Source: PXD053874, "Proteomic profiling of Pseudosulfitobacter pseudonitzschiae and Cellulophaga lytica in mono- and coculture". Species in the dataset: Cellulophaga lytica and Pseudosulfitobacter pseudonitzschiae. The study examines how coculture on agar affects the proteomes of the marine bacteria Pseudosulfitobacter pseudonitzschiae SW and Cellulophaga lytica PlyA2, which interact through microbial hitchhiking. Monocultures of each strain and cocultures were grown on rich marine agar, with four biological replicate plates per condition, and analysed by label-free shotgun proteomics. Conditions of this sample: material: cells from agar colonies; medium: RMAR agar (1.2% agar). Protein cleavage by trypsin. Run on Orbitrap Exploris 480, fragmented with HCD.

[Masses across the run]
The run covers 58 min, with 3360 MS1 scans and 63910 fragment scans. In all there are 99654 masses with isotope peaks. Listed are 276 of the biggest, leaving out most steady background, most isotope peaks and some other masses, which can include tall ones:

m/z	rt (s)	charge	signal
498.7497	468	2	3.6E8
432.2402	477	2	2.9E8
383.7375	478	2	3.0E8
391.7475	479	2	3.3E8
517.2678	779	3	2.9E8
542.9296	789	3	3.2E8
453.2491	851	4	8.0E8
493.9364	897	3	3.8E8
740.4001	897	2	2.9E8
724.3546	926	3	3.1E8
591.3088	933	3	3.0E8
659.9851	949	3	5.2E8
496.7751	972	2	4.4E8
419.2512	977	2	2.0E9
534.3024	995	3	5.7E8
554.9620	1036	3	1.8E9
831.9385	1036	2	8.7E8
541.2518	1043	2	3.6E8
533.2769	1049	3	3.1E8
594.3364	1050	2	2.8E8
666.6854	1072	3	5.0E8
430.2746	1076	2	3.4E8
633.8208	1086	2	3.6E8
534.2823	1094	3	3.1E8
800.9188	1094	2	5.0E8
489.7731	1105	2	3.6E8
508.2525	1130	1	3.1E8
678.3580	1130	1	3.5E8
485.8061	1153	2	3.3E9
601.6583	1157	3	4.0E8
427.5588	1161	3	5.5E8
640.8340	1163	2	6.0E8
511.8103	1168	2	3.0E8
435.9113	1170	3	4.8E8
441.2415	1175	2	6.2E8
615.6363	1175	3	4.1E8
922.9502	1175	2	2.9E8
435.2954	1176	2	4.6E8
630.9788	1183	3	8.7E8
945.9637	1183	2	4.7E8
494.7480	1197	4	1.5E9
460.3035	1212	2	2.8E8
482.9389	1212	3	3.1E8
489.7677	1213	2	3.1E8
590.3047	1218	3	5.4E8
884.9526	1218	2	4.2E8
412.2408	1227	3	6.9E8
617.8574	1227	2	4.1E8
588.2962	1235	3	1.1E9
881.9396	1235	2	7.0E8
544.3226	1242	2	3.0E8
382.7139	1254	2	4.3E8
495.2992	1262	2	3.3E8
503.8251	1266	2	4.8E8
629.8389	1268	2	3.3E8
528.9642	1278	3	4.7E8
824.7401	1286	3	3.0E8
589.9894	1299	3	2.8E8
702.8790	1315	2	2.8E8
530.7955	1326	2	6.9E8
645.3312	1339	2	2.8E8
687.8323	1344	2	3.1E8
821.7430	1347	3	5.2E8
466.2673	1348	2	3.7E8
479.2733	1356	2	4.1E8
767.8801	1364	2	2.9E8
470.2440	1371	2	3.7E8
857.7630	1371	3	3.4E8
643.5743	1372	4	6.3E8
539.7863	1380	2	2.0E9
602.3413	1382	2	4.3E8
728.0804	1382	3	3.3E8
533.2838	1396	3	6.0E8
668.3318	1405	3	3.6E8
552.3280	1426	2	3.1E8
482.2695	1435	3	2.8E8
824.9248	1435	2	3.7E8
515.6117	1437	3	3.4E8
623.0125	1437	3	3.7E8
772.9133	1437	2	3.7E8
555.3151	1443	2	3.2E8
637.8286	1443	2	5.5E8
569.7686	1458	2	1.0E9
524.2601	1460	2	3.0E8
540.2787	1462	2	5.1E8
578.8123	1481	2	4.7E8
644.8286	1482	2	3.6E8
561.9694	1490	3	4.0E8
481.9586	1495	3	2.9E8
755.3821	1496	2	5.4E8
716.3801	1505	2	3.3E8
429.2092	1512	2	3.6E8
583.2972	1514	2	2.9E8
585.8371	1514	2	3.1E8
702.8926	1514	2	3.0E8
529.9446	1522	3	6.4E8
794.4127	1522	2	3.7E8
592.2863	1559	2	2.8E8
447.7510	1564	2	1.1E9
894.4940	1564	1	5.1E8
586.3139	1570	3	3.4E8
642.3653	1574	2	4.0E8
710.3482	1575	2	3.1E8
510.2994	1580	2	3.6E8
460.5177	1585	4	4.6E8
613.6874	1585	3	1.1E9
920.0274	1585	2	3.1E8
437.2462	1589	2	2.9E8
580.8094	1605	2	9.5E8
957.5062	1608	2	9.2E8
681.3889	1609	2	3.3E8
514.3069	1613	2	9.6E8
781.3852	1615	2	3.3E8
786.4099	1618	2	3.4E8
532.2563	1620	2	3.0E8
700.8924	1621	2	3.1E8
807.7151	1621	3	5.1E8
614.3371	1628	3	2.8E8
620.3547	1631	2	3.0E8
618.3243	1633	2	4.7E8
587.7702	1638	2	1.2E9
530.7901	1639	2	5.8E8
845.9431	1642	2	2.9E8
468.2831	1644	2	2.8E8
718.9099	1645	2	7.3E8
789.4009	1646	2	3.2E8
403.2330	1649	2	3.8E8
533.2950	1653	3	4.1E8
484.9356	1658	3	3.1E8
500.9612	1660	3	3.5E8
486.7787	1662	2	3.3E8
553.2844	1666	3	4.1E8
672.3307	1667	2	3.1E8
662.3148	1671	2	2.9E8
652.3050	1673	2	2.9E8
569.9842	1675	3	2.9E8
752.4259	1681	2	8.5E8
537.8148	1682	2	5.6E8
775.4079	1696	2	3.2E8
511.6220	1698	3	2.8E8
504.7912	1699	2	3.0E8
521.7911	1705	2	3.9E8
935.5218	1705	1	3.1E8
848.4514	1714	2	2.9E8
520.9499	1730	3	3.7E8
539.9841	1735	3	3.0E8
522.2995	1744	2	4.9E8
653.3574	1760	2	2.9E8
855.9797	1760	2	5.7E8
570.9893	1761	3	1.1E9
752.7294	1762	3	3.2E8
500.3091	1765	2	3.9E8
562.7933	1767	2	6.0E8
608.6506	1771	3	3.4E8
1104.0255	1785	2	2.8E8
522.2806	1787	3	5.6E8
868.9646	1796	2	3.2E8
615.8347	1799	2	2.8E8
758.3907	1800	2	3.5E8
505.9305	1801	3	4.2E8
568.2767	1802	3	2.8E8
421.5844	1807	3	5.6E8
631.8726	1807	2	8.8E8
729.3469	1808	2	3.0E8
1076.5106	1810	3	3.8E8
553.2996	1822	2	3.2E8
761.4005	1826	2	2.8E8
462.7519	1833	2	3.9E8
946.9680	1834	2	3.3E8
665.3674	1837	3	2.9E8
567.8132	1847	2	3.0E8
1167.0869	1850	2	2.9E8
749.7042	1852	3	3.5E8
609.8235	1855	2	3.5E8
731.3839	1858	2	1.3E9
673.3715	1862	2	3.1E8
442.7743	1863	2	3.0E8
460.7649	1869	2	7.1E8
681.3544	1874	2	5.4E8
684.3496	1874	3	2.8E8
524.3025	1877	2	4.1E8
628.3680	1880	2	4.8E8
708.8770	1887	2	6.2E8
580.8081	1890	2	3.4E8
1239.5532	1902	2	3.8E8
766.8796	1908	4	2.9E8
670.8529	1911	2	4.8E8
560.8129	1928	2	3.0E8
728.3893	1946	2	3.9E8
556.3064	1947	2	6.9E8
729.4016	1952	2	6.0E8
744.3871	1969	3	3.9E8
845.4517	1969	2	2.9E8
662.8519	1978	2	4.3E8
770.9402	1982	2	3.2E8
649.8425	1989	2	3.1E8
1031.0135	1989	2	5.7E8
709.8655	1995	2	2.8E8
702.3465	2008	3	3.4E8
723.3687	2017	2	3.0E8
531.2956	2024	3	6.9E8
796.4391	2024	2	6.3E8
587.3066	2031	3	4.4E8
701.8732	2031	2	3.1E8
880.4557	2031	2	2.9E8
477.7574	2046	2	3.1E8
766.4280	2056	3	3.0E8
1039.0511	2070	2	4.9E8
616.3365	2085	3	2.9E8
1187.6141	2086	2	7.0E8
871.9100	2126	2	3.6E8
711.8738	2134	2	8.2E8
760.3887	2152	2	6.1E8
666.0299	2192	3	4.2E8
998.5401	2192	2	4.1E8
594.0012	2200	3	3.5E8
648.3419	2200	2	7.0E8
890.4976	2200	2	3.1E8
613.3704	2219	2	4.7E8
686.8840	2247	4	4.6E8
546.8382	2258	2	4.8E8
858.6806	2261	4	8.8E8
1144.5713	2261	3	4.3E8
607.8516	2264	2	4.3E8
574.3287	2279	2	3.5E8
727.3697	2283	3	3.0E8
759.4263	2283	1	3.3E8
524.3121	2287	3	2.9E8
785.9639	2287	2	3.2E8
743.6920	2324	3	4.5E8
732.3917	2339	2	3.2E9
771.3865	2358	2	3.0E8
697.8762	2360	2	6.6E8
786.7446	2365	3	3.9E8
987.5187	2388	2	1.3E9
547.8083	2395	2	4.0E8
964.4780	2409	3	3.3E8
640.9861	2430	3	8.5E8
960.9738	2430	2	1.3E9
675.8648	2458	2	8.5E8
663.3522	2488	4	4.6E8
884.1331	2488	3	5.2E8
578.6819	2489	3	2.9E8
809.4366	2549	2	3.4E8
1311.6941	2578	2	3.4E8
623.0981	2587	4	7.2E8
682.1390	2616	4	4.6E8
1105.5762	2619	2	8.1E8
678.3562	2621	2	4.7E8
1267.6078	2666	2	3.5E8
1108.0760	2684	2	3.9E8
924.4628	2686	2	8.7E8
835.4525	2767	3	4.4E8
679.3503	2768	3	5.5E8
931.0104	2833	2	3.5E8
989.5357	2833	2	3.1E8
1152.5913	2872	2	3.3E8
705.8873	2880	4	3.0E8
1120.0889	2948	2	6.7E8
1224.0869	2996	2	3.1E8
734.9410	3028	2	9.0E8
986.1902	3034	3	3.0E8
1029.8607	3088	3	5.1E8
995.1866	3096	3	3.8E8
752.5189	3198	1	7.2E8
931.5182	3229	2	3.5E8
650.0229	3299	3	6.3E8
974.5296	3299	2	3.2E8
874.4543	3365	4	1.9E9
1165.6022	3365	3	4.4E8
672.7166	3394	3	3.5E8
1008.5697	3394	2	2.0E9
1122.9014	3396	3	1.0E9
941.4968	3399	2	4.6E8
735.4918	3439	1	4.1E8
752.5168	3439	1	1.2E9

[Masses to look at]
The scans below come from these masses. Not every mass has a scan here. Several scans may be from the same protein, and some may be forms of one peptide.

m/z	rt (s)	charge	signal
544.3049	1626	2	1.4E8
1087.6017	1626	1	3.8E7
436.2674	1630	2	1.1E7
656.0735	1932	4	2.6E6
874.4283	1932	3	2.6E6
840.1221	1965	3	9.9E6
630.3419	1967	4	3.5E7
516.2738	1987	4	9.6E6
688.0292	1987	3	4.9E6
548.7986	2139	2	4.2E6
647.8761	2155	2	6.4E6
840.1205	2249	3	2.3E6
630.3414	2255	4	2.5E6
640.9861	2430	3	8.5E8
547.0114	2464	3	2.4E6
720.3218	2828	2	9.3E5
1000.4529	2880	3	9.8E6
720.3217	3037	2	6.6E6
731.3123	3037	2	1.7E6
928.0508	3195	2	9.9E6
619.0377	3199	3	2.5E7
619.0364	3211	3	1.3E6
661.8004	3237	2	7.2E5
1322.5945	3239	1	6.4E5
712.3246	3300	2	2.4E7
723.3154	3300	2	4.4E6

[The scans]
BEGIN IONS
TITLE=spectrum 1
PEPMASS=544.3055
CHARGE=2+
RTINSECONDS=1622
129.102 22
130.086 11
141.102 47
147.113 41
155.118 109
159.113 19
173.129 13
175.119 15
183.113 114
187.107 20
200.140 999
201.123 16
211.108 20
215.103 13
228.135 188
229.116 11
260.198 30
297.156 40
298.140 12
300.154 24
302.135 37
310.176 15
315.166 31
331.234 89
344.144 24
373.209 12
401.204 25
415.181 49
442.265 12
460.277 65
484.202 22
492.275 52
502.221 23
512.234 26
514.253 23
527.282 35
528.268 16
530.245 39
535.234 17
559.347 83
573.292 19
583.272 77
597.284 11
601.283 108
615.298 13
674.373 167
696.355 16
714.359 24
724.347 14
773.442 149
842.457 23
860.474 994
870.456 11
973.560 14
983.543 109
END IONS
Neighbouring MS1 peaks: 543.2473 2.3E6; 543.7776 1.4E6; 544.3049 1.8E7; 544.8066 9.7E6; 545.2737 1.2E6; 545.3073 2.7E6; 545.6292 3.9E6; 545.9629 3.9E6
Identified fragments: y1-H2O (129.102), y1-NH3 (130.086), y1 (147.113), internal SV-CO (159.113), internal IS-CO (173.129), internal IS-H2O (183.113), internal SV (187.107), a2 (200.140), internal IS (201.123), b2-NH3 (211.108), internal VD (215.103), b2 (228.135), internal VE (229.116), y2 (260.198), b3-H2O (297.156), b3-NH3 (298.140), internal VEA (300.154), internal SVD (302.135), b3 (315.166), y3 (331.234), internal DVE (344.144), internal SVDV (401.204), internal DVEA (415.181), y4-H2O (442.265), y4 (460.277), b5-NH3 (512.234), y5 (559.347), y6 (674.373), y7 (773.442), y8-H2O (842.457), y8 (860.474), y9 (973.560)
Top candidate: NISVDVEAIK
Confidence: 0.99
Other possibilities: none
Source protein: Ferritin Dps family protein (Celly_2509, F0RI45)

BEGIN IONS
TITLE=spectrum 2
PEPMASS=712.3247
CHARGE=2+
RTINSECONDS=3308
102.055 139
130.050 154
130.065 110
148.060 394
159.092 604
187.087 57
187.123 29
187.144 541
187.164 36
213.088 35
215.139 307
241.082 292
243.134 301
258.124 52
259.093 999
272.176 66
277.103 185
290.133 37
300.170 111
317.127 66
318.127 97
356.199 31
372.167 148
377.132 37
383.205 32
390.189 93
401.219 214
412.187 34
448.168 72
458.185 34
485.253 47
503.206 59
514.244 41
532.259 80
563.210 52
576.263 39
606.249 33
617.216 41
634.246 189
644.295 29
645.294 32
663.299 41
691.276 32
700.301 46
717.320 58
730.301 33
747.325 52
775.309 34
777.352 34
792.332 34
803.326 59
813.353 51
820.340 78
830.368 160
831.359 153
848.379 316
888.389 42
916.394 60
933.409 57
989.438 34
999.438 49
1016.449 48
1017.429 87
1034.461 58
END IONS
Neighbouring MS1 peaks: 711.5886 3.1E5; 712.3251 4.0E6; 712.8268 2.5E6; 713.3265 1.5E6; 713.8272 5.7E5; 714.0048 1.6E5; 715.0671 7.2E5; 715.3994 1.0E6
Identified fragments: Imm-E (102.055), y1-H2O (130.050), y1 (148.060), Imm-W (159.092), a2 (187.144), b2 (215.139), internal LE (243.134), internal AW (258.124), y2-H2O (259.093), internal IW-CO (272.176), y2 (277.103), internal WM-CO (290.133), internal IW (300.170), internal MNA (317.127), internal WM (318.127), internal NAW (372.167), internal MMN (377.132), b3-H2O (383.205), y3 (390.189), b3 (401.219), internal MMNA (448.168), internal NAWL (485.253), internal MNAW (503.206), b4-H2O (514.244), b4 (532.259), internal WMMN (563.210), y4 (576.263), b5-H2O (645.294), b5 (663.299), b7-H2O (830.368), b7-NH3 (831.359), b7 (848.379), b8-H2O (1016.449), b8-NH3 (1017.429), b8 (1034.461)
Top candidate: TIWMMNAWLEE
Confidence: 0.99
Other possibilities: none
Source protein: Ferritin Dps family protein (Celly_2509, F0RI45)

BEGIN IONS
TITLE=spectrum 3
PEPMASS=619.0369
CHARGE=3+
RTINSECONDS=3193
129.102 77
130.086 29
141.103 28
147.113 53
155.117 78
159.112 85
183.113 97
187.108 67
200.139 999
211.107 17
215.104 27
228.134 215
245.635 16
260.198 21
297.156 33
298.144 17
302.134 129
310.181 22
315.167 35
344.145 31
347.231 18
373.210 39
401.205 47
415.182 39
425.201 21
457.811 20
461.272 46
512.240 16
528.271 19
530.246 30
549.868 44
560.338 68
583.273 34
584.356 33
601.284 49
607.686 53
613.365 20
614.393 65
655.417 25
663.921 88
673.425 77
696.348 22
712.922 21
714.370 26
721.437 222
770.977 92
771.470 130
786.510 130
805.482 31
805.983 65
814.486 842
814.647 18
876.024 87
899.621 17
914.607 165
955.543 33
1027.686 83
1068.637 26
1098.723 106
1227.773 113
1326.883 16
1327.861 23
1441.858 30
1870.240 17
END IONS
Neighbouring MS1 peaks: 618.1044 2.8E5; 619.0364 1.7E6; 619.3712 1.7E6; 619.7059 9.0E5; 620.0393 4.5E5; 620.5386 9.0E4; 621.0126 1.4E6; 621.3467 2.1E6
Compared with scan 1, this peptide measures about 767.49 Da heavier. Shared peaks include scan 1's b2, b3, y1 and y2. Shifted by that mass: scan 1's y3 to 1098.723 (y10 here), y4 to 1227.773 (y11 here), y6 to 1441.858 (y13 here).
Identified fragments: y1-H2O (129.102), y1-NH3 (130.086), y1 (147.113), internal SV-CO (159.112), internal SV (187.108), a2 (200.139), b2-NH3 (211.107), internal VD (215.104), b2 (228.134), y2 (260.198), b3-H2O (297.156), b3-NH3 (298.144), internal SVD (302.134), b3 (315.167), internal DVE (344.145), y3 (347.231), internal SVDV (401.205), internal DVEA (415.182), y8(2+) (457.811), y4 (461.272), b5-NH3 (512.240), y10(2+) (549.868), y5 (560.338), precursor-NH3(3+) (613.365), y11(2+) (614.393), y6-H2O (655.417), y12(2+) (663.921), y6 (673.425), y13-NH3(2+) (712.922), y13(2+) (721.437), y14(2+) (770.977), y7 (786.510), y15-H2O(2+) (805.482), y15-NH3(2+) (805.983), y15(2+) (814.486), y8 (914.607), y9 (1027.686), y10 (1098.723), y11 (1227.773), y13 (1441.858)
Top candidate: NISVDVEAIKLIVNSLK
Confidence: 0.99
Other possibilities: none
Source protein: Ferritin Dps family protein (Celly_2509, F0RI45)

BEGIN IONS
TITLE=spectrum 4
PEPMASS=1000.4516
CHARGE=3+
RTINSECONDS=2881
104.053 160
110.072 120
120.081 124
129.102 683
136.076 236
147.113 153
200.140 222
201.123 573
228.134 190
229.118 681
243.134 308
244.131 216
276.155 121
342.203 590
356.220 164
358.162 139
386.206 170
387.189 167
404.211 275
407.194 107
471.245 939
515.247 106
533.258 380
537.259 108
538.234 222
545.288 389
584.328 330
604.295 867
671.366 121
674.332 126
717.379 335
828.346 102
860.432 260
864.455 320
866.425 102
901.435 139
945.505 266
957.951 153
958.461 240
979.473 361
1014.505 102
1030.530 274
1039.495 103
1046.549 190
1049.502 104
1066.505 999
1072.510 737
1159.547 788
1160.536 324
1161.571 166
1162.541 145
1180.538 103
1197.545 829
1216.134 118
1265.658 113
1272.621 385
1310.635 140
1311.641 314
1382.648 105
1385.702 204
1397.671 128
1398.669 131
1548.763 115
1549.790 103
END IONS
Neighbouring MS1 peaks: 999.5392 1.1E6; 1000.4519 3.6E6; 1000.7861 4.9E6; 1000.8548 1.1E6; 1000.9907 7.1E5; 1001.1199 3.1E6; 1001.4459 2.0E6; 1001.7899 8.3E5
Identified fragments: Imm-M (104.053), Imm-F (120.081), y1-H2O (129.102), y1 (147.113), a2 (201.123), b2 (229.118), internal LE (243.134), y2 (276.155), b3 (342.203), internal LLE (356.220), y3-H2O (386.206), y3-NH3 (387.189), y3 (404.211), b4 (471.245), y4-H2O (515.247), y4 (533.258), b5 (584.328), y5 (604.295), b6 (671.366), y6 (717.379), y7 (864.455), y8 (979.473), y9 (1066.505), y10 (1197.545), y11 (1310.635), y12 (1397.671), y12 13C (1398.669)
Top candidate: DLLELSDDANDEGTNSLMSDFIAEQEK
Confidence: 0.99
Other possibilities: none
Source protein: Ferritin Dps family protein (Celly_2509, F0RI45)

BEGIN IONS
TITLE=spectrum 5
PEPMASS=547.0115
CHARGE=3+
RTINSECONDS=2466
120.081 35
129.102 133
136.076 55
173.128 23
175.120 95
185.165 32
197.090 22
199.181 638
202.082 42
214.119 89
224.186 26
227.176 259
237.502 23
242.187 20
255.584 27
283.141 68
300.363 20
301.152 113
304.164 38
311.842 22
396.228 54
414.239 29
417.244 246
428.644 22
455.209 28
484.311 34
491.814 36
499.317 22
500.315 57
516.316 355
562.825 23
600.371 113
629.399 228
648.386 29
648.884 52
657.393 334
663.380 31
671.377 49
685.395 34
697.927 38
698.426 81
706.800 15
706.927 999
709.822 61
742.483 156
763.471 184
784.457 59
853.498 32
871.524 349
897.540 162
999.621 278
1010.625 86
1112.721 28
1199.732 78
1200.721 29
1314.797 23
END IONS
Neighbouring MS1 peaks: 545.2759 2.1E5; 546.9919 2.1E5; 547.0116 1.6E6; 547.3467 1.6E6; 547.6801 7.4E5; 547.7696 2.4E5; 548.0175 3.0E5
Identified fragments: y1 (175.120), a2 (199.181), internal NS (202.082), internal VN (214.119), b2 (227.176), internal LK (242.187), internal VNS-H2O (283.141), internal VNS (301.152), y2 (304.164), y3 (417.244), internal LKEL (484.311), y8(2+) (500.315), y4 (516.316), y10(2+) (600.371), y5 (629.399), y11-H2O(2+) (648.386), y11-NH3(2+) (648.884), y11(2+) (657.393), y12-H2O(2+) (697.927), y12(2+) (706.927), y6 (742.483), y13(2+) (763.471), y7 (871.524), b8 (897.540), y8 (999.621), b9 (1010.625), y10 (1199.732)
Top candidate: LIVNSLKELLVIER
Confidence: 0.99
Other possibilities: none
Source protein: Ferritin Dps family protein (Celly_2509, F0RI45)

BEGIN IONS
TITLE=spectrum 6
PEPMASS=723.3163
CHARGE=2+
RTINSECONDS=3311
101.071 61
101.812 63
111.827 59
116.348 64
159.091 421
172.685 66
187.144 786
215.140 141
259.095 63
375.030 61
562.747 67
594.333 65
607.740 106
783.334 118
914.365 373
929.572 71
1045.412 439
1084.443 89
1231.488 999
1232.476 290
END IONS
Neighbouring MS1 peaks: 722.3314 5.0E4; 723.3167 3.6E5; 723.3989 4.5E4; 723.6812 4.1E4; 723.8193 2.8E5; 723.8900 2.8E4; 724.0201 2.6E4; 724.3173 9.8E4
Identified fragments: no ion series assigned
Top candidate: not identified

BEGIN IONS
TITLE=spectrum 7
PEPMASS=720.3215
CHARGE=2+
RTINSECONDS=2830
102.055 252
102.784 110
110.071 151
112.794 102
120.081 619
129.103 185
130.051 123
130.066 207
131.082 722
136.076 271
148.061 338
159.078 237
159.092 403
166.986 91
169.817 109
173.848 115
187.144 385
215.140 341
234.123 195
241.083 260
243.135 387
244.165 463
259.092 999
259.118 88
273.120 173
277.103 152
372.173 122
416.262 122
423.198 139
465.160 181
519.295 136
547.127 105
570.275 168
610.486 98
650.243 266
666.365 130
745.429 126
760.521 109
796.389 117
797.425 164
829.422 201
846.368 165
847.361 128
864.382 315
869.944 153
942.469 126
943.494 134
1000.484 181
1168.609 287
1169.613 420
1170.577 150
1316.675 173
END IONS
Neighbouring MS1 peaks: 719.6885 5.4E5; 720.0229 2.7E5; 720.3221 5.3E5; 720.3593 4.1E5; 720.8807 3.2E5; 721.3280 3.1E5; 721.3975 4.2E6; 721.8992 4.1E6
Relative to scan 2, this peptide measures about 15.99 Da heavier. Recurring here: that scan's b2, y1 and y2. Shifted by that mass: that scan's b7 to 864.382.
Identified fragments: Imm-E (102.055), y1-H2O (130.051), y1 (148.061), Imm-W (159.092), a2 (187.144), b2 (215.140), y2-H2O (259.092), y2 (277.103), y3-H2O (372.173), internal WM[+15.9949]M (465.160), b7-H2O (846.368), b7-NH3 (847.361), b7 (864.382)
Top candidate: TIWM[+15.9949]MNAWLEE
Confidence: 0.50
Other possibilities: TIWMM[+15.9949]NAWLEE, 0.40
Too few site-determining ions to place the modification firmly.
Source protein: Ferritin Dps family protein (Celly_2509, F0RI45)

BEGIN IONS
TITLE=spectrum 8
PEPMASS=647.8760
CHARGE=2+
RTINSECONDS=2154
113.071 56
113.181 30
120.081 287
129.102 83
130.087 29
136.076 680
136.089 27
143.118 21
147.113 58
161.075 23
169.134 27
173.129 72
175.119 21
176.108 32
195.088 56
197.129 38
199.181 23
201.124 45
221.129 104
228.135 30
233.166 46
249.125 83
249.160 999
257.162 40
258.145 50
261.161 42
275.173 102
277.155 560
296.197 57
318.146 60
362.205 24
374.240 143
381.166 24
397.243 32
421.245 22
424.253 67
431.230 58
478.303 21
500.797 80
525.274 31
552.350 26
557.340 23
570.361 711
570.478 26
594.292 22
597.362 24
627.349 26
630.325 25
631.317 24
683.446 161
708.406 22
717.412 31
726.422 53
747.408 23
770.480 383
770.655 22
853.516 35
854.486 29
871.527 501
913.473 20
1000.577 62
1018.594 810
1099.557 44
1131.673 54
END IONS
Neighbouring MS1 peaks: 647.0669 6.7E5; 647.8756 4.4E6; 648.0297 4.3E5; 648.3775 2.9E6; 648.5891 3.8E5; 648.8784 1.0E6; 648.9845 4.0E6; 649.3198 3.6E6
Identified fragments: Imm-F (120.081), y1-H2O (129.102), y1-NH3 (130.087), Imm-Y (136.076), y1 (147.113), internal PV-CO (169.134), internal SL-CO (173.129), internal PV (197.129), internal SL (201.124), internal FT-CO (221.129), internal VQ (228.135), internal LF-CO (233.166), internal FT (249.125), a2 (249.160), y2-H2O (257.162), y2-NH3 (258.145), internal LF (261.161), y2 (275.173), b2 (277.155), internal PVV (296.197), internal LFT (362.205), y3 (374.240), internal SLPV (397.243), internal PVVQ (424.253), y9-H2O(2+) (500.797), b4 (525.274), y10-H2O(2+) (557.340), y5 (570.361), b5-H2O (594.292), y6 (683.446), y7 (770.480), y8-H2O (853.516), y8 (871.527), y9-H2O (1000.577), y9 (1018.594), y10 (1131.673)
Top candidate: YLFTSLPVVQK
Confidence: 0.99
Other possibilities: none
Source protein: ABC3 transporter permease C-terminal domain-containing protein (Celly_1292, F0RGU1)

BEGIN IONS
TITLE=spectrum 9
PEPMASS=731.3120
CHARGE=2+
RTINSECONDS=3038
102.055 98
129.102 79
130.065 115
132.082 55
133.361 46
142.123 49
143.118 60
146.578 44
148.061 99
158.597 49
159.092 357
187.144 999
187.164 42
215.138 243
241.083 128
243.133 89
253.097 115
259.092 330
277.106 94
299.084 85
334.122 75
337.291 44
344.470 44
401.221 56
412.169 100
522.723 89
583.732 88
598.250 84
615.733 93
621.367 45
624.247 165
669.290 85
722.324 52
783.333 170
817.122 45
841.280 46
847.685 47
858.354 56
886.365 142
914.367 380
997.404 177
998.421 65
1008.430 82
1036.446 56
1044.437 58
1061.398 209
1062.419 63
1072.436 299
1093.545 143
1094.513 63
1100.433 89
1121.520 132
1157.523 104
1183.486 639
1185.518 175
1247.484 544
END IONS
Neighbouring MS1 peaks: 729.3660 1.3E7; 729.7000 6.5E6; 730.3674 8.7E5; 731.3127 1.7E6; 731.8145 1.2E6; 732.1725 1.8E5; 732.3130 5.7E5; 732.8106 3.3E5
Relative to scan 2, the neutral mass is about 37.97 Da heavier. The peaks in common include scan 2's b2, b3 and y1.
Identified fragments: Imm-E (102.055), y1 (148.061), Imm-W (159.092), a2 (187.144), b2 (215.138), y2 (299.084), internal WM[+15.9949] (334.122), b3 (401.221), y3 (412.169), y4 (598.250), y5 (669.290), y6 (783.333), y7 (914.367), y8-CH4SO (997.404), y8 (1061.398), y9-CH4SO (1183.486), y9 (1247.484)
Top candidate: TIWM[+15.9949]MNAWLEE, carrying a sodium ion in place of a proton (+21.982 Da) at an undetermined site
Confidence: 0.65
Other possibilities: TIWMM[+15.9949]NAWLEE with a sodium ion in place of a proton (+21.982 Da); the site is not settled, 0.25
Too few site-determining ions to place the modification firmly.
Source protein: Ferritin Dps family protein (Celly_2509, F0RI45)

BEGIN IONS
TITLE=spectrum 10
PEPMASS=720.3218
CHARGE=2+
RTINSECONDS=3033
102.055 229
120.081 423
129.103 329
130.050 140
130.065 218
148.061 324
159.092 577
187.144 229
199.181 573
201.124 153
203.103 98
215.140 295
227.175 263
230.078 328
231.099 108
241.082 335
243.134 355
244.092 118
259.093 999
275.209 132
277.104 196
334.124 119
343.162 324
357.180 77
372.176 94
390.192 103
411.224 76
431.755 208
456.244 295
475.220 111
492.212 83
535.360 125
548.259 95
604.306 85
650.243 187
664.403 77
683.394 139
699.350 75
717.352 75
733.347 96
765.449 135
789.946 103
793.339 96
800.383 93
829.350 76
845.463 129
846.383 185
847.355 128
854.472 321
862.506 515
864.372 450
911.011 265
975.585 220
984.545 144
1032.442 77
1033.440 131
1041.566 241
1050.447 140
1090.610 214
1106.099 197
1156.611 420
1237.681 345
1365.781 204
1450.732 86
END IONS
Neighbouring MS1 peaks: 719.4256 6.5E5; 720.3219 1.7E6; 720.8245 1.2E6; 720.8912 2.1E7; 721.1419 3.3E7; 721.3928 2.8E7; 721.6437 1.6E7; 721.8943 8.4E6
Relative to scan 2, this peptide measures about 15.99 Da heavier. The peaks in common include scan 2's b2, y1, y2 and y3. Moved by the same mass: that scan's b4 to 548.259, b7 to 864.372, b8 to 1050.447.
Identified fragments: Imm-E (102.055), y1-H2O (130.050), y1 (148.061), Imm-W (159.092), a2 (187.144), b2 (215.140), y2-H2O (259.093), y2 (277.104), y3-H2O (372.176), y3 (390.192), b4 (548.259), b6 (793.339), b7-CH4SO (800.383), b7-NH3 (847.355), b7 (864.372), b8-H2O (1032.442), b8-NH3 (1033.440), b8 (1050.447)
Top candidate: TIWM[+15.9949]MNAWLEE
Confidence: 0.90
Other possibilities: TIWMM[+15.9949]NAWLEE, 0.05
Too few site-determining ions to place the modification firmly.
Source protein: Ferritin Dps family protein (Celly_2509, F0RI45)

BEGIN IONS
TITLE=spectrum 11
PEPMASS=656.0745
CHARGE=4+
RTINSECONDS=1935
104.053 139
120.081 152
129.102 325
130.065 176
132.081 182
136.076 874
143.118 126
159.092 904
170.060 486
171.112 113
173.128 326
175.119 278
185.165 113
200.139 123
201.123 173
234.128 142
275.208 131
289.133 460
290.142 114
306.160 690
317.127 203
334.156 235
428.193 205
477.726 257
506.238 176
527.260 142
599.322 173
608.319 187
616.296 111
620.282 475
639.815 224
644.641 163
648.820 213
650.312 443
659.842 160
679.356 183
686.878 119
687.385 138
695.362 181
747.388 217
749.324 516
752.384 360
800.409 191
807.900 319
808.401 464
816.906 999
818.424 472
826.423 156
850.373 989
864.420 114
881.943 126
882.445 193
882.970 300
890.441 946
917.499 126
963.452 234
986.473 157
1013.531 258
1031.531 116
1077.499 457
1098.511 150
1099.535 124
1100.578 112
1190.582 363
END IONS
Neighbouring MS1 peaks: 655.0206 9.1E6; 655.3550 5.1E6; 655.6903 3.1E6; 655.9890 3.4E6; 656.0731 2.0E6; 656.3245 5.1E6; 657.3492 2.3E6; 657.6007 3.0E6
Identified fragments: Imm-M (104.053), y1-H2O (129.102), Imm-Y (136.076), a2 (171.112), y2 (275.208), b7(2+) (428.193), b8(2+) (477.726), b9(2+) (527.260), b12-H2O(2+) (639.815), b12(2+) (648.820), y6 (747.388), y7-H2O (800.409), y21(3+) (808.401), y7 (818.424), y8 (917.499), y9-H2O (1013.531), y9 (1031.531)
Top candidate: TPYNQHNVVVSGMYNVAEDLDKK
Confidence: 0.90
Other possibilities: none
Source protein: ABC3 transporter permease C-terminal domain-containing protein (Celly_1292, F0RGU1)

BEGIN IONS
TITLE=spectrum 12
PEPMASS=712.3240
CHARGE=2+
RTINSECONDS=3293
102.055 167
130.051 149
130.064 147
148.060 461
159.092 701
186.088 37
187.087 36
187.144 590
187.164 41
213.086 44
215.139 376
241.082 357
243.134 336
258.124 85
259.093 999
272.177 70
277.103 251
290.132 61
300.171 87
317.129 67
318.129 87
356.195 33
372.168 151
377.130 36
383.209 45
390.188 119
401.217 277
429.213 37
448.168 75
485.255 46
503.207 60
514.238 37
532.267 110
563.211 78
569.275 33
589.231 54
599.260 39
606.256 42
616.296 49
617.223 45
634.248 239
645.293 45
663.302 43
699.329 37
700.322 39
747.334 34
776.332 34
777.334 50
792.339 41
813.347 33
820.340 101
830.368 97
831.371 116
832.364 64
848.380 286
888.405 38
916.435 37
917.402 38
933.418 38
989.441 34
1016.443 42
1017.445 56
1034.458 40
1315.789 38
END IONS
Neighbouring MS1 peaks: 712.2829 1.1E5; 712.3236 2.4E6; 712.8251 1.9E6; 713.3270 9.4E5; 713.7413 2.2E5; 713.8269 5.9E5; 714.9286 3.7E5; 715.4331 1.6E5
The same precursor as scan 2 and at about the same time. The peaks in common include that scan's b2, b3, b5, b7, b8, y1, y2 and y3.
Identified fragments: Imm-E (102.055), y1-H2O (130.051), y1 (148.060), Imm-W (159.092), internal NA (186.088), a2 (187.144), b2 (215.139), internal LE (243.134), internal AW (258.124), y2-H2O (259.093), internal IW-CO (272.177), y2 (277.103), internal WM-CO (290.132), internal IW (300.171), internal MNA (317.129), internal WM (318.129), internal NAW (372.168), internal MMN (377.130), b3-H2O (383.209), y3 (390.188), b3 (401.217), internal WLE (429.213), internal MMNA (448.168), internal NAWL (485.255), internal MNAW (503.207), internal WMMN (563.211), b5-H2O (645.293), b5 (663.302), b6 (777.334), b7-H2O (830.368), b7 (848.380), b8-H2O (1016.443), b8 (1034.458)
Top candidate: TIWMMNAWLEE
Confidence: 0.99
Other possibilities: none
Source protein: Ferritin Dps family protein (Celly_2509, F0RI45)

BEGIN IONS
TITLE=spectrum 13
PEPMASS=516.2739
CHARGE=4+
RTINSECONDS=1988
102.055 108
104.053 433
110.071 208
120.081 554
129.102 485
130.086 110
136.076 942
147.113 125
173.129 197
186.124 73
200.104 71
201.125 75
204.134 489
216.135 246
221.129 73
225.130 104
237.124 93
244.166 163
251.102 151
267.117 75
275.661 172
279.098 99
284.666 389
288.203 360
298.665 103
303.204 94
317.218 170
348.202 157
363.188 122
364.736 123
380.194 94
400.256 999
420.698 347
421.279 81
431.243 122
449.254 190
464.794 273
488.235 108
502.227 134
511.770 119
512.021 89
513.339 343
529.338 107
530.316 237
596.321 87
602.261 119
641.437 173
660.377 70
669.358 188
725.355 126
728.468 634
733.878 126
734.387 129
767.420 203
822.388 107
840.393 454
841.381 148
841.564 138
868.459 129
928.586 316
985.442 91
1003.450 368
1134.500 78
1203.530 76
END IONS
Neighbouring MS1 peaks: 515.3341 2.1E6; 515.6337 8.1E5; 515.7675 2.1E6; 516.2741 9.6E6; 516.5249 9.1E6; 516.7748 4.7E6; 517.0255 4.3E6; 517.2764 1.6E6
Identified fragments: Imm-E (102.055), Imm-M (104.053), Imm-H (110.071), Imm-F (120.081), y1-H2O (129.102), y1-NH3 (130.086), Imm-Y (136.076), y1 (147.113), internal SI-CO (173.129), y2-H2O (186.124), internal SI (201.125), y2 (204.134), internal SK (216.135), b4(2+) (225.130), internal DY-CO (251.102), internal DY (279.098), b5(2+) (298.665), y3 (303.204), b3 (348.202), b6(2+) (363.188), y7(2+) (364.736), y4 (400.256), b7(2+) (420.698), y8(2+) (421.279), b4-H2O (431.243), b4 (449.254), y9(2+) (464.794), b8(2+) (502.227), precursor-H2O(4+) (511.770), precursor-NH3(4+) (512.021), y5 (513.339), y10(2+) (530.316), b5 (596.321), b10-H2O(2+) (602.261), y6 (641.437), y12(2+) (669.358), b6 (725.355), y7 (728.468), y13(2+) (733.878), b7-H2O (822.388), b7 (840.393), y8 (841.564), y9 (928.586), b8-H2O (985.442), b8 (1003.450), b9 (1134.500), b10-H2O (1203.530)
Top candidate: PLHTFEDYMSISKLPVGK
Confidence: 0.99
Other possibilities: none
Source protein: Ferritin Dps family protein (Celly_2509, F0RI45)

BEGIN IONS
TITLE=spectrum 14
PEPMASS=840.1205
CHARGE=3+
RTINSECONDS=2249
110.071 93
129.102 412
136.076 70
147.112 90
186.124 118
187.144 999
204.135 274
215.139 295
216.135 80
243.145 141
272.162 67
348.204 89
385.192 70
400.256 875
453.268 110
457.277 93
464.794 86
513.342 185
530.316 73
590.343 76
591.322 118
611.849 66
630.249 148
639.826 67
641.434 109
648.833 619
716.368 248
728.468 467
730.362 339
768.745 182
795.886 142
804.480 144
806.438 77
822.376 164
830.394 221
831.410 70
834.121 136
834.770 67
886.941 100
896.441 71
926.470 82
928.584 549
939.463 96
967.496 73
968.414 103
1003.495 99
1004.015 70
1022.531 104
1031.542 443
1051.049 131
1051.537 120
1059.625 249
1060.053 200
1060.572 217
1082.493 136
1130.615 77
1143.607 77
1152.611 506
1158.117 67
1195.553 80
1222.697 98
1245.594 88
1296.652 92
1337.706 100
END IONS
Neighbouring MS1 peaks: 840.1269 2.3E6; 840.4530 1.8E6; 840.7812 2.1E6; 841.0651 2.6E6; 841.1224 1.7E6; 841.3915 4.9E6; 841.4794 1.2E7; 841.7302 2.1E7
Against scan 13, the neutral mass is about 456.27 Da heavier. Recurring here: scan 13's y2, y4, y5, y6, y7, y9, y9(2+) and y10(2+). Moved by the same mass, divided by the ion's charge: scan 13's b3 to 804.480 (b8 here), b4(2+) to 453.268 (b9(2+) here), b6(2+) to 591.322 (b11(2+) here), b7 to 1296.652 (b12 here), b7(2+) to 648.833 (b12(2+) here).
Identified fragments: Imm-H (110.071), y1-H2O (129.102), Imm-Y (136.076), y1 (147.112), y2-H2O (186.124), a2 (187.144), y2 (204.135), b2 (215.139), internal SK (216.135), internal GGK (243.145), b3 (272.162), internal PLH (348.204), y4 (400.256), b9(2+) (453.268), b5 (457.277), y9(2+) (464.794), y5 (513.342), y10(2+) (530.316), b11(2+) (591.322), y11(2+) (611.849), b12-H2O(2+) (639.826), y6 (641.434), b12(2+) (648.833), y7 (728.468), b13(2+) (730.362), y21(3+) (768.745), b14(2+) (795.886), b8 (804.480), y22(3+) (806.438), b15-H2O(2+) (830.394), precursor-H2O(3+) (834.121), b16-H2O(2+) (886.941), y16(2+) (926.470), y9 (928.584), b17(2+) (939.463), b18(2+) (1003.495), y18-H2O(2+) (1022.531), y18(2+) (1031.542), b19-H2O(2+) (1051.049), b19-NH3(2+) (1051.537), y10 (1059.625), b19(2+) (1060.053), y21-H2O(2+) (1143.607), y21(2+) (1152.611), b21(2+) (1158.117), y11 (1222.697), b12 (1296.652), y12 (1337.706)
Top candidate: TLGGKPLHTFEDYMSISKLPVGK
Confidence: 0.99
Other possibilities: none
Source protein: Ferritin Dps family protein (Celly_2509, F0RI45)

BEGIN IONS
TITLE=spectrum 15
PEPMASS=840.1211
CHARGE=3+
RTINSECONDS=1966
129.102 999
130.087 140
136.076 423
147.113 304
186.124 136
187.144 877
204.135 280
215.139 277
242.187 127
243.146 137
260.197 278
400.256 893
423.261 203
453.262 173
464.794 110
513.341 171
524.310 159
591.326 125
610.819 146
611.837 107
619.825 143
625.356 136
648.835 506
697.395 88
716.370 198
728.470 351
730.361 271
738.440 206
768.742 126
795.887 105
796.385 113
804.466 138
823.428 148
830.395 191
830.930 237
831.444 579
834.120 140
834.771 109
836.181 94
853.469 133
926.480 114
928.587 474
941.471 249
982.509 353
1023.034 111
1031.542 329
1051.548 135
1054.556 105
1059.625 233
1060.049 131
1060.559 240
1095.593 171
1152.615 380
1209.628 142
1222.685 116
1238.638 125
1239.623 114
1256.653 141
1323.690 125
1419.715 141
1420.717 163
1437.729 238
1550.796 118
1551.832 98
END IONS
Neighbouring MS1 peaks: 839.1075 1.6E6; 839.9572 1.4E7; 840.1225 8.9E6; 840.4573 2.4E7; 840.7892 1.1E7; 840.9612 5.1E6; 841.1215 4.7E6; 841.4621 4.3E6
The same precursor as scan 14, but 5 min earlier. The peaks in common include scan 14's y9(2+), y10, y11, y11(2+), y16(2+), y18(2+), y21(2+) and y21(3+).
Identified fragments: y1-H2O (129.102), y1-NH3 (130.087), Imm-Y (136.076), y1 (147.113), y2-H2O (186.124), a2 (187.144), y2 (204.135), b2 (215.139), internal KL (242.187), internal GGK (243.146), y4 (400.256), b9(2+) (453.262), y9(2+) (464.794), y5 (513.341), b11(2+) (591.326), y11(2+) (611.837), b12(2+) (648.835), y7 (728.470), b13(2+) (730.361), y21(3+) (768.742), b14(2+) (795.887), b14(2+) 13C (796.385), b8 (804.466), b15-H2O(2+) (830.395), precursor-H2O(3+) (834.120), y16(2+) (926.480), y9 (928.587), y18-NH3(2+) (1023.034), y18(2+) (1031.542), b19-NH3(2+) (1051.548), y10 (1059.625), b19(2+) (1060.049), b19(2+) 13C (1060.559), y19(2+) (1095.593), y21(2+) (1152.615), y11 (1222.685)
Top candidate: TLGGKPLHTFEDYMSISKLPVGK
Confidence: 0.99
Other possibilities: none
Source protein: Ferritin Dps family protein (Celly_2509, F0RI45)

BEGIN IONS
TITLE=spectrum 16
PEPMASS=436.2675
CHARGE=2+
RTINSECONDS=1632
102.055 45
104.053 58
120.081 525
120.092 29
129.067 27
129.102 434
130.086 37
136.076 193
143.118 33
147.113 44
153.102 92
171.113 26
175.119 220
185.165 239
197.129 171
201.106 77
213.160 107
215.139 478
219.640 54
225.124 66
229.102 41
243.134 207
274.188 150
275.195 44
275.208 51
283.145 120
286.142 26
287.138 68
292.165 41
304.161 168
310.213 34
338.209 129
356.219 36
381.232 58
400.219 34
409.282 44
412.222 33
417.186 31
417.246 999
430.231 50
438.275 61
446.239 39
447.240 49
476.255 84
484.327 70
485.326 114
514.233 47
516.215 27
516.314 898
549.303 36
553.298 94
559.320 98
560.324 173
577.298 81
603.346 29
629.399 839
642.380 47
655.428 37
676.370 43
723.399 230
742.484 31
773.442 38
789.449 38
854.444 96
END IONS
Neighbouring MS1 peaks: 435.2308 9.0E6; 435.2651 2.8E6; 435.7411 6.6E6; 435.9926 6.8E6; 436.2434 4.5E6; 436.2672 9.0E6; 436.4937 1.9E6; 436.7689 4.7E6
Against scan 5, this peptide measures about 767.49 Da lighter. Recurring here: scan 5's y1, y2, y3, y4, y5 and y6. Shifted by that mass: scan 5's b9 to 243.134 (b2 here).
Identified fragments: a1 (102.055), y1 (175.119), internal LV-CO (185.165), internal LV (213.160), a2 (215.139), b2-H2O (225.124), b2 (243.134), y2-NH3 (287.138), y2 (304.161), b3-H2O (338.209), b3 (356.219), y3-NH3 (400.219), y3 (417.246), y4 (516.314), y5 (629.399), y6 (742.484)
Top candidate: ELLVIER
Confidence: 0.98
Other possibilities: none
Source protein: Ferritin Dps family protein (Celly_2509, F0RI45)

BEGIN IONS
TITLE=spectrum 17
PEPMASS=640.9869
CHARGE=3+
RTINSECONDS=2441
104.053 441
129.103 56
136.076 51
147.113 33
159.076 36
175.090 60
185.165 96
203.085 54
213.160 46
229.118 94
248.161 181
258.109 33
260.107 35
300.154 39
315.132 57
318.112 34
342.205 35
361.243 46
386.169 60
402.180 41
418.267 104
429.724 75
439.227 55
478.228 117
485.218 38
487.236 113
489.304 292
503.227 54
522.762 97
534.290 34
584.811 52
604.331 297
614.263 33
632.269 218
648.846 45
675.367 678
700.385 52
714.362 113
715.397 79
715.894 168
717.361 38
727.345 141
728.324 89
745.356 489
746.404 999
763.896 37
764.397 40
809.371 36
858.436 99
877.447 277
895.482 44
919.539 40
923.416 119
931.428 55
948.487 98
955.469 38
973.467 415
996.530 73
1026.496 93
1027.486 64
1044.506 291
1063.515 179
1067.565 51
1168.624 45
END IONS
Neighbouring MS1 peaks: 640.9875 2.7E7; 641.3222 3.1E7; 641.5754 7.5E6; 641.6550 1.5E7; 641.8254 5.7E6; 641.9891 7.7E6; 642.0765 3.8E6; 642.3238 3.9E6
Identified fragments: no ion series assigned
Top candidate: unknown

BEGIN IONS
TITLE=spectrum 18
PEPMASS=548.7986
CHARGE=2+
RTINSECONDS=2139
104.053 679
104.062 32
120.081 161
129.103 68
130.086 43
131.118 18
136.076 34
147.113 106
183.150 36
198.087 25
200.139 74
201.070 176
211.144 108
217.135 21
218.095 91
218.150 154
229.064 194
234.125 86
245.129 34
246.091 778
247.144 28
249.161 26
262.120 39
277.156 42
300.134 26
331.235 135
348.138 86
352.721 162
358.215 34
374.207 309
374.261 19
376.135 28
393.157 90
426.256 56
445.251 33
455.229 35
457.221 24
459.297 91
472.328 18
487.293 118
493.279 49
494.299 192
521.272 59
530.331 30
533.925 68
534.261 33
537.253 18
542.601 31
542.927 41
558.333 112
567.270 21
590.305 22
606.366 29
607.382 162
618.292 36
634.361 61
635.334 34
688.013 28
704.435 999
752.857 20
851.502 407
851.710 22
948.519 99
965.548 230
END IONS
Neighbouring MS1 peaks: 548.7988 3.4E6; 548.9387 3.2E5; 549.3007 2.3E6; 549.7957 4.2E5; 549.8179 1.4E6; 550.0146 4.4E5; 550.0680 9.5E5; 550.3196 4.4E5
Identified fragments: Imm-M (104.053), Imm-F (120.081), y1-H2O (129.103), y1-NH3 (130.086), Imm-Y (136.076), y1 (147.113), internal PL-CO (183.150), y2-H2O (200.139), internal PL (211.144), internal FP-CO (217.135), a2 (218.095), y2 (218.150), b2-NH3 (229.064), internal NF-CO (234.125), internal FP (245.129), b2 (246.091), internal LY-CO (249.161), internal NF (262.120), internal LY (277.156), y3 (331.235), y6(2+) (352.721), internal FPL (358.215), internal PLY (374.207), b3-NH3 (376.135), b3 (393.157), y7(2+) (426.256), internal PLYI (487.293), y4 (494.299), internal PLYIA (558.333), y5 (607.382), y6 (704.435), y7 (851.502), y8-NH3 (948.519), y8 (965.548)
Top candidate: MNFPLYIAK
Confidence: 0.99
Other possibilities: none
Source protein: ABC3 transporter permease C-terminal domain-containing protein (Celly_1292, F0RGU1)

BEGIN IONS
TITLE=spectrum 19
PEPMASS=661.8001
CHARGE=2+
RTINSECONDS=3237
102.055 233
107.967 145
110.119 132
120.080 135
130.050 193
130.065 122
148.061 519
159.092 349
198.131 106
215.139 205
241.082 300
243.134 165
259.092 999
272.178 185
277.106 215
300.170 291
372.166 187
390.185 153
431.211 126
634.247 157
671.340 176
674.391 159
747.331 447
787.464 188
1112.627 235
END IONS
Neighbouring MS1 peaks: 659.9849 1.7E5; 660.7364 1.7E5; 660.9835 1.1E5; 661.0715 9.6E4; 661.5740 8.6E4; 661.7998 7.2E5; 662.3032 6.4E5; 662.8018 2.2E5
Relative to scan 12, this peptide measures about 101.05 Da lighter. Shared peaks include that scan's y1, y2 and y3. Moved by the same mass: scan 12's b3 to 300.170 (b2 here), b7 to 747.331 (b6 here).
Identified fragments: Imm-E (102.055), y1-H2O (130.050), y1 (148.061), Imm-W (159.092), internal LE-CO (215.139), internal LE (243.134), y2-H2O (259.092), a2 (272.178), y2 (277.106), b2 (300.170), internal NAW (372.166), y3 (390.185), b3 (431.211), b6 (747.331)
Top candidate: IWMMNAWLEE
Confidence: 0.99
Other possibilities: none
Source protein: Ferritin Dps family protein (Celly_2509, F0RI45)

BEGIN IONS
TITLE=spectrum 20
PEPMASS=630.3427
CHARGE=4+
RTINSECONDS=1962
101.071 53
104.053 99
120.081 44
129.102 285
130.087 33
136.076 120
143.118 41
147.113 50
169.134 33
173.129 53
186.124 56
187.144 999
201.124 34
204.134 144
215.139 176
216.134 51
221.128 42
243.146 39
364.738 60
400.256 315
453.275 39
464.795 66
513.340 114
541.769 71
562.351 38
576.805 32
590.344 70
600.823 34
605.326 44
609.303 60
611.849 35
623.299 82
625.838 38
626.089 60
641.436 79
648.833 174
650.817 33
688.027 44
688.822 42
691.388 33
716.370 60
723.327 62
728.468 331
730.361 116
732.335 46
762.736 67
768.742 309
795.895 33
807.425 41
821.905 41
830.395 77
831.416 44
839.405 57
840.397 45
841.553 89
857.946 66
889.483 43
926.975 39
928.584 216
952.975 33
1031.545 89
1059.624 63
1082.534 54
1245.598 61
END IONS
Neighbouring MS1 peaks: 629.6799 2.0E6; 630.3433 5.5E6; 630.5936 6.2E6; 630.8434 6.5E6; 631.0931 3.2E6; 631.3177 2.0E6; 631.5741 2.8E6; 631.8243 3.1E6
The same neutral mass as scan 15, at another charge and at about the same time. Shared peaks include scan 15's y5, y7, y9, y9(2+), y10, y11(2+), y18(2+) and y21(3+).
Identified fragments: Imm-M (104.053), Imm-F (120.081), y1-H2O (129.102), y1-NH3 (130.087), Imm-Y (136.076), y1 (147.113), internal SI-CO (173.129), y2-H2O (186.124), a2 (187.144), internal SI (201.124), y2 (204.134), b2 (215.139), internal SK (216.134), internal GGK (243.146), y7(2+) (364.738), y4 (400.256), y9(2+) (464.795), y5 (513.340), y21(4+) (576.805), y11(2+) (611.849), precursor-H2O(4+) (625.838), precursor-NH3(4+) (626.089), y6 (641.436), b12(2+) (648.833), y18(3+) (688.027), y7 (728.468), b13(2+) (730.361), y21(3+) (768.742), y14(2+) (807.425), b15-H2O(2+) (830.395), b15(2+) (839.405), y8 (841.553), y15(2+) (857.946), y9 (928.584), y18(2+) (1031.545), y10 (1059.624)
Top candidate: TLGGKPLHTFEDYMSISKLPVGK
Confidence: 0.99
Other possibilities: none
Source protein: Ferritin Dps family protein (Celly_2509, F0RI45)

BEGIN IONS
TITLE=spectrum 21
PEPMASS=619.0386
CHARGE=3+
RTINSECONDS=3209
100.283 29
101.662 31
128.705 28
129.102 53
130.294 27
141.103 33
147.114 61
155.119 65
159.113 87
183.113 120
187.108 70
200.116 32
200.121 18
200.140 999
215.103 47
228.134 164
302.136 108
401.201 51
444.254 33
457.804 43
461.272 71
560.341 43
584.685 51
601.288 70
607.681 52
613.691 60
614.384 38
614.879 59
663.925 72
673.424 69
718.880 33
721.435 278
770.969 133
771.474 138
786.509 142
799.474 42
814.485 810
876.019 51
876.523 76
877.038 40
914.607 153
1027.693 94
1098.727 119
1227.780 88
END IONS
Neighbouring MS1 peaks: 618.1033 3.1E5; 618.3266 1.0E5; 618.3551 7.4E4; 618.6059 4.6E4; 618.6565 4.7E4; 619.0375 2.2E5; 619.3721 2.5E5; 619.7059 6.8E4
The same precursor as scan 3 and at about the same time. The peaks in common include that scan's y9, y10, y11, y11(2+), y12(2+), y13(2+), y14(2+) and y15(2+).
Identified fragments: y1-H2O (129.102), y1 (147.114), internal SV-CO (159.113), internal SV (187.108), a2 (200.140), internal VD (215.103), b2 (228.134), internal SVD (302.136), internal SVDV (401.201), y8(2+) (457.804), y4 (461.272), y5 (560.341), y11(2+) (614.384), y12(2+) (663.925), y6 (673.424), y13(2+) (721.435), y14(2+) (770.969), y14(2+) 13C (771.474), y7 (786.509), y15(2+) (814.485), y8 (914.607), y9 (1027.693), y10 (1098.727), y11 (1227.780)
Top candidate: NISVDVEAIKLIVNSLK
Confidence: 0.99
Other possibilities: none
Source protein: Ferritin Dps family protein (Celly_2509, F0RI45)

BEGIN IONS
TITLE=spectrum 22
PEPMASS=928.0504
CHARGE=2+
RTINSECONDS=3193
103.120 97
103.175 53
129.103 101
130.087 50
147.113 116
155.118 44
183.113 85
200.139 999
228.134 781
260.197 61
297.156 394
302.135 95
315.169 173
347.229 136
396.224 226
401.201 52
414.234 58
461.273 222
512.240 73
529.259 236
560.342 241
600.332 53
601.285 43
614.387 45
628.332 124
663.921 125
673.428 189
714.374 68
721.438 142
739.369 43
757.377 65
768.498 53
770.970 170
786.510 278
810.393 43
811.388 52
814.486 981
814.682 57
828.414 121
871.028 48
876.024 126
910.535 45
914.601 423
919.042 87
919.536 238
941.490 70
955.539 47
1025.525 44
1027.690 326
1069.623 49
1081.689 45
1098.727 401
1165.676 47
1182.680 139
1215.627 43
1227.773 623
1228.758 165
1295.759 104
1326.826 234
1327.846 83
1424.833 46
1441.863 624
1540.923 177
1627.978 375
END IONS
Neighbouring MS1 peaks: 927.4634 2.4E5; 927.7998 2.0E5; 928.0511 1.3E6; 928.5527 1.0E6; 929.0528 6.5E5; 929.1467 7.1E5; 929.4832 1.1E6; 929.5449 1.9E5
Same neutral mass as scan 3, in a different charge state and at about the same time. The peaks in common include scan 3's y10, y11, y11(2+), y12(2+), y13, y13(2+), y14(2+) and y15(2+).
Identified fragments: y1-H2O (129.103), y1-NH3 (130.087), y1 (147.113), a2 (200.139), b2 (228.134), y2 (260.197), b3-H2O (297.156), internal SVD (302.135), b3 (315.169), y3 (347.229), b4-H2O (396.224), internal SVDV (401.201), b4 (414.234), y4 (461.273), b5-NH3 (512.240), b5 (529.259), y5 (560.342), a6 (600.332), y11(2+) (614.387), b6 (628.332), y12(2+) (663.921), y6 (673.428), y13(2+) (721.438), b7-H2O (739.369), b7 (757.377), y7-H2O (768.498), y14(2+) (770.970), y7 (786.510), b8-H2O (810.393), b8-NH3 (811.388), y15(2+) (814.486), b8 (828.414), y16(2+) (871.028), y8 (914.601), precursor-H2O(2+) (919.042), precursor-NH3(2+) (919.536), b9 (941.490), y9 (1027.690), y10-NH3 (1081.689), y10 (1098.727), b11 (1182.680), y11 (1227.773), b12 (1295.759), y12 (1326.826), y13-NH3 (1424.833), y13 (1441.863), y14 (1540.923), y15 (1627.978)
Top candidate: NISVDVEAIKLIVNSLK
Confidence: 0.99
Other possibilities: none
Source protein: Ferritin Dps family protein (Celly_2509, F0RI45)

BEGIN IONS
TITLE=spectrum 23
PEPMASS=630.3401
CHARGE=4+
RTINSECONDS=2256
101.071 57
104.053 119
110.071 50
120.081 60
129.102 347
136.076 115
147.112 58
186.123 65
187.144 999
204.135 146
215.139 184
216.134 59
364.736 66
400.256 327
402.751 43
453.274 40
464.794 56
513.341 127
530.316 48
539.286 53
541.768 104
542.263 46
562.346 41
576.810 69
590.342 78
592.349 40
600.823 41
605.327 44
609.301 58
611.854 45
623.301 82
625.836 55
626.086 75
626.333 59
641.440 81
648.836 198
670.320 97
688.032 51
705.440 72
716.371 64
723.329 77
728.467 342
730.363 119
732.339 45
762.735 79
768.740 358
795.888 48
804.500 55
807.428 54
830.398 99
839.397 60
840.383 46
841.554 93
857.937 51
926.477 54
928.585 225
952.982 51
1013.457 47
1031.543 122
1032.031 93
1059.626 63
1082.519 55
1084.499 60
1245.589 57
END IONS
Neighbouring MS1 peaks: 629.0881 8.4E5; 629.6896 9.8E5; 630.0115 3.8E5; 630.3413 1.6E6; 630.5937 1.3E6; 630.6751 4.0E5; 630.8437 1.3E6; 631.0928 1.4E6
The same neutral mass as scan 14, in a different charge state and at about the same time. Shared peaks include that scan's y9, y9(2+), y10, y10(2+), y11(2+), y16(2+), y18(2+) and y21(3+).
Identified fragments: Imm-M (104.053), Imm-H (110.071), Imm-F (120.081), y1-H2O (129.102), Imm-Y (136.076), y1 (147.112), y2-H2O (186.123), a2 (187.144), y2 (204.135), b2 (215.139), internal SK (216.134), y7(2+) (364.736), y4 (400.256), y9(2+) (464.794), y5 (513.341), y10(2+) (530.316), y21(4+) (576.810), y11(2+) (611.854), precursor-H2O(4+) (625.836), precursor-NH3(4+) (626.086), precursor-NH3(4+) 13C (626.333), y6 (641.440), b12(2+) (648.836), y18(3+) (688.032), y7 (728.467), b13(2+) (730.363), y21(3+) (768.740), b14(2+) (795.888), y14(2+) (807.428), b15-H2O(2+) (830.398), b15(2+) (839.397), y8 (841.554), y15(2+) (857.937), y16(2+) (926.477), y9 (928.585), y18(2+) (1031.543), y10 (1059.626)
Top candidate: TLGGKPLHTFEDYMSISKLPVGK
Confidence: 0.99
Other possibilities: none
Source protein: Ferritin Dps family protein (Celly_2509, F0RI45)

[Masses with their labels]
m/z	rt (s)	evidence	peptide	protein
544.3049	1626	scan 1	NISVDVEAIK	Ferritin Dps family protein (F0RI45)
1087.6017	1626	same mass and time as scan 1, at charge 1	NISVDVEAIK	Ferritin Dps family protein (F0RI45)
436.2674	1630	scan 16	ELLVIER	Ferritin Dps family protein (F0RI45)
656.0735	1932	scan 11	TPYNQHNVVVSGMYNVAEDLDKK	ABC3 transporter permease C-terminal domain-containing protein (F0RGU1)
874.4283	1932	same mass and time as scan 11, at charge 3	TPYNQHNVVVSGMYNVAEDLDKK	ABC3 transporter permease C-terminal domain-containing protein (F0RGU1)
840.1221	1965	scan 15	TLGGKPLHTFEDYMSISKLPVGK	Ferritin Dps family protein (F0RI45)
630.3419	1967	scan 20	TLGGKPLHTFEDYMSISKLPVGK	Ferritin Dps family protein (F0RI45)
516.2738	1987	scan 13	PLHTFEDYMSISKLPVGK	Ferritin Dps family protein (F0RI45)
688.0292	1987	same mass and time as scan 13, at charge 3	PLHTFEDYMSISKLPVGK	Ferritin Dps family protein (F0RI45)
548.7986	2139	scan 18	MNFPLYIAK	ABC3 transporter permease C-terminal domain-containing protein (F0RGU1)
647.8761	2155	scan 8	YLFTSLPVVQK	ABC3 transporter permease C-terminal domain-containing protein (F0RGU1)
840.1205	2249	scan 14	TLGGKPLHTFEDYMSISKLPVGK	Ferritin Dps family protein (F0RI45)
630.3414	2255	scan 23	TLGGKPLHTFEDYMSISKLPVGK	Ferritin Dps family protein (F0RI45)
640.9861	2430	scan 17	unlabelled	-
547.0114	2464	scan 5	LIVNSLKELLVIER	Ferritin Dps family protein (F0RI45)
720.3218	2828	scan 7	TIWM[+15.9949]MNAWLEE (site uncertain)	Ferritin Dps family protein (F0RI45)
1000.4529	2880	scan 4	DLLELSDDANDEGTNSLMSDFIAEQEK	Ferritin Dps family protein (F0RI45)
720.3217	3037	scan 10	TIWM[+15.9949]MNAWLEE (site uncertain)	Ferritin Dps family protein (F0RI45)
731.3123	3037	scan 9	TIWM[+15.9949]MNAWLEE with a sodium ion in place of a proton (+21.982 Da); the site is not settled (site uncertain)	Ferritin Dps family protein (F0RI45)
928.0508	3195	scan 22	NISVDVEAIKLIVNSLK	Ferritin Dps family protein (F0RI45)
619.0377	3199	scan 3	NISVDVEAIKLIVNSLK	Ferritin Dps family protein (F0RI45)
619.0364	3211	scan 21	NISVDVEAIKLIVNSLK	Ferritin Dps family protein (F0RI45)
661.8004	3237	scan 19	IWMMNAWLEE	Ferritin Dps family protein (F0RI45)
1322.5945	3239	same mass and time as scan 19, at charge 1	IWMMNAWLEE	Ferritin Dps family protein (F0RI45)
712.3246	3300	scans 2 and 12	TIWMMNAWLEE	Ferritin Dps family protein (F0RI45)
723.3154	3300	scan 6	unlabelled	-

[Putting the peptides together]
- Scans 1, 2, 3, 4, 5, 7, 9, 10, 12, 13, 14, 15, 16, 19, 20, 21, 22 and 23: 9 peptides of Ferritin Dps family protein (Celly_2509, F0RI45). These scans cover residues 73-157 of its 157 residues.
- Scans 8, 11 and 18: 3 peptides of ABC3 transporter permease C-terminal domain-containing protein (Celly_1292, F0RGU1). These scans cover residues 1-9 and 184-217 of its 402 residues.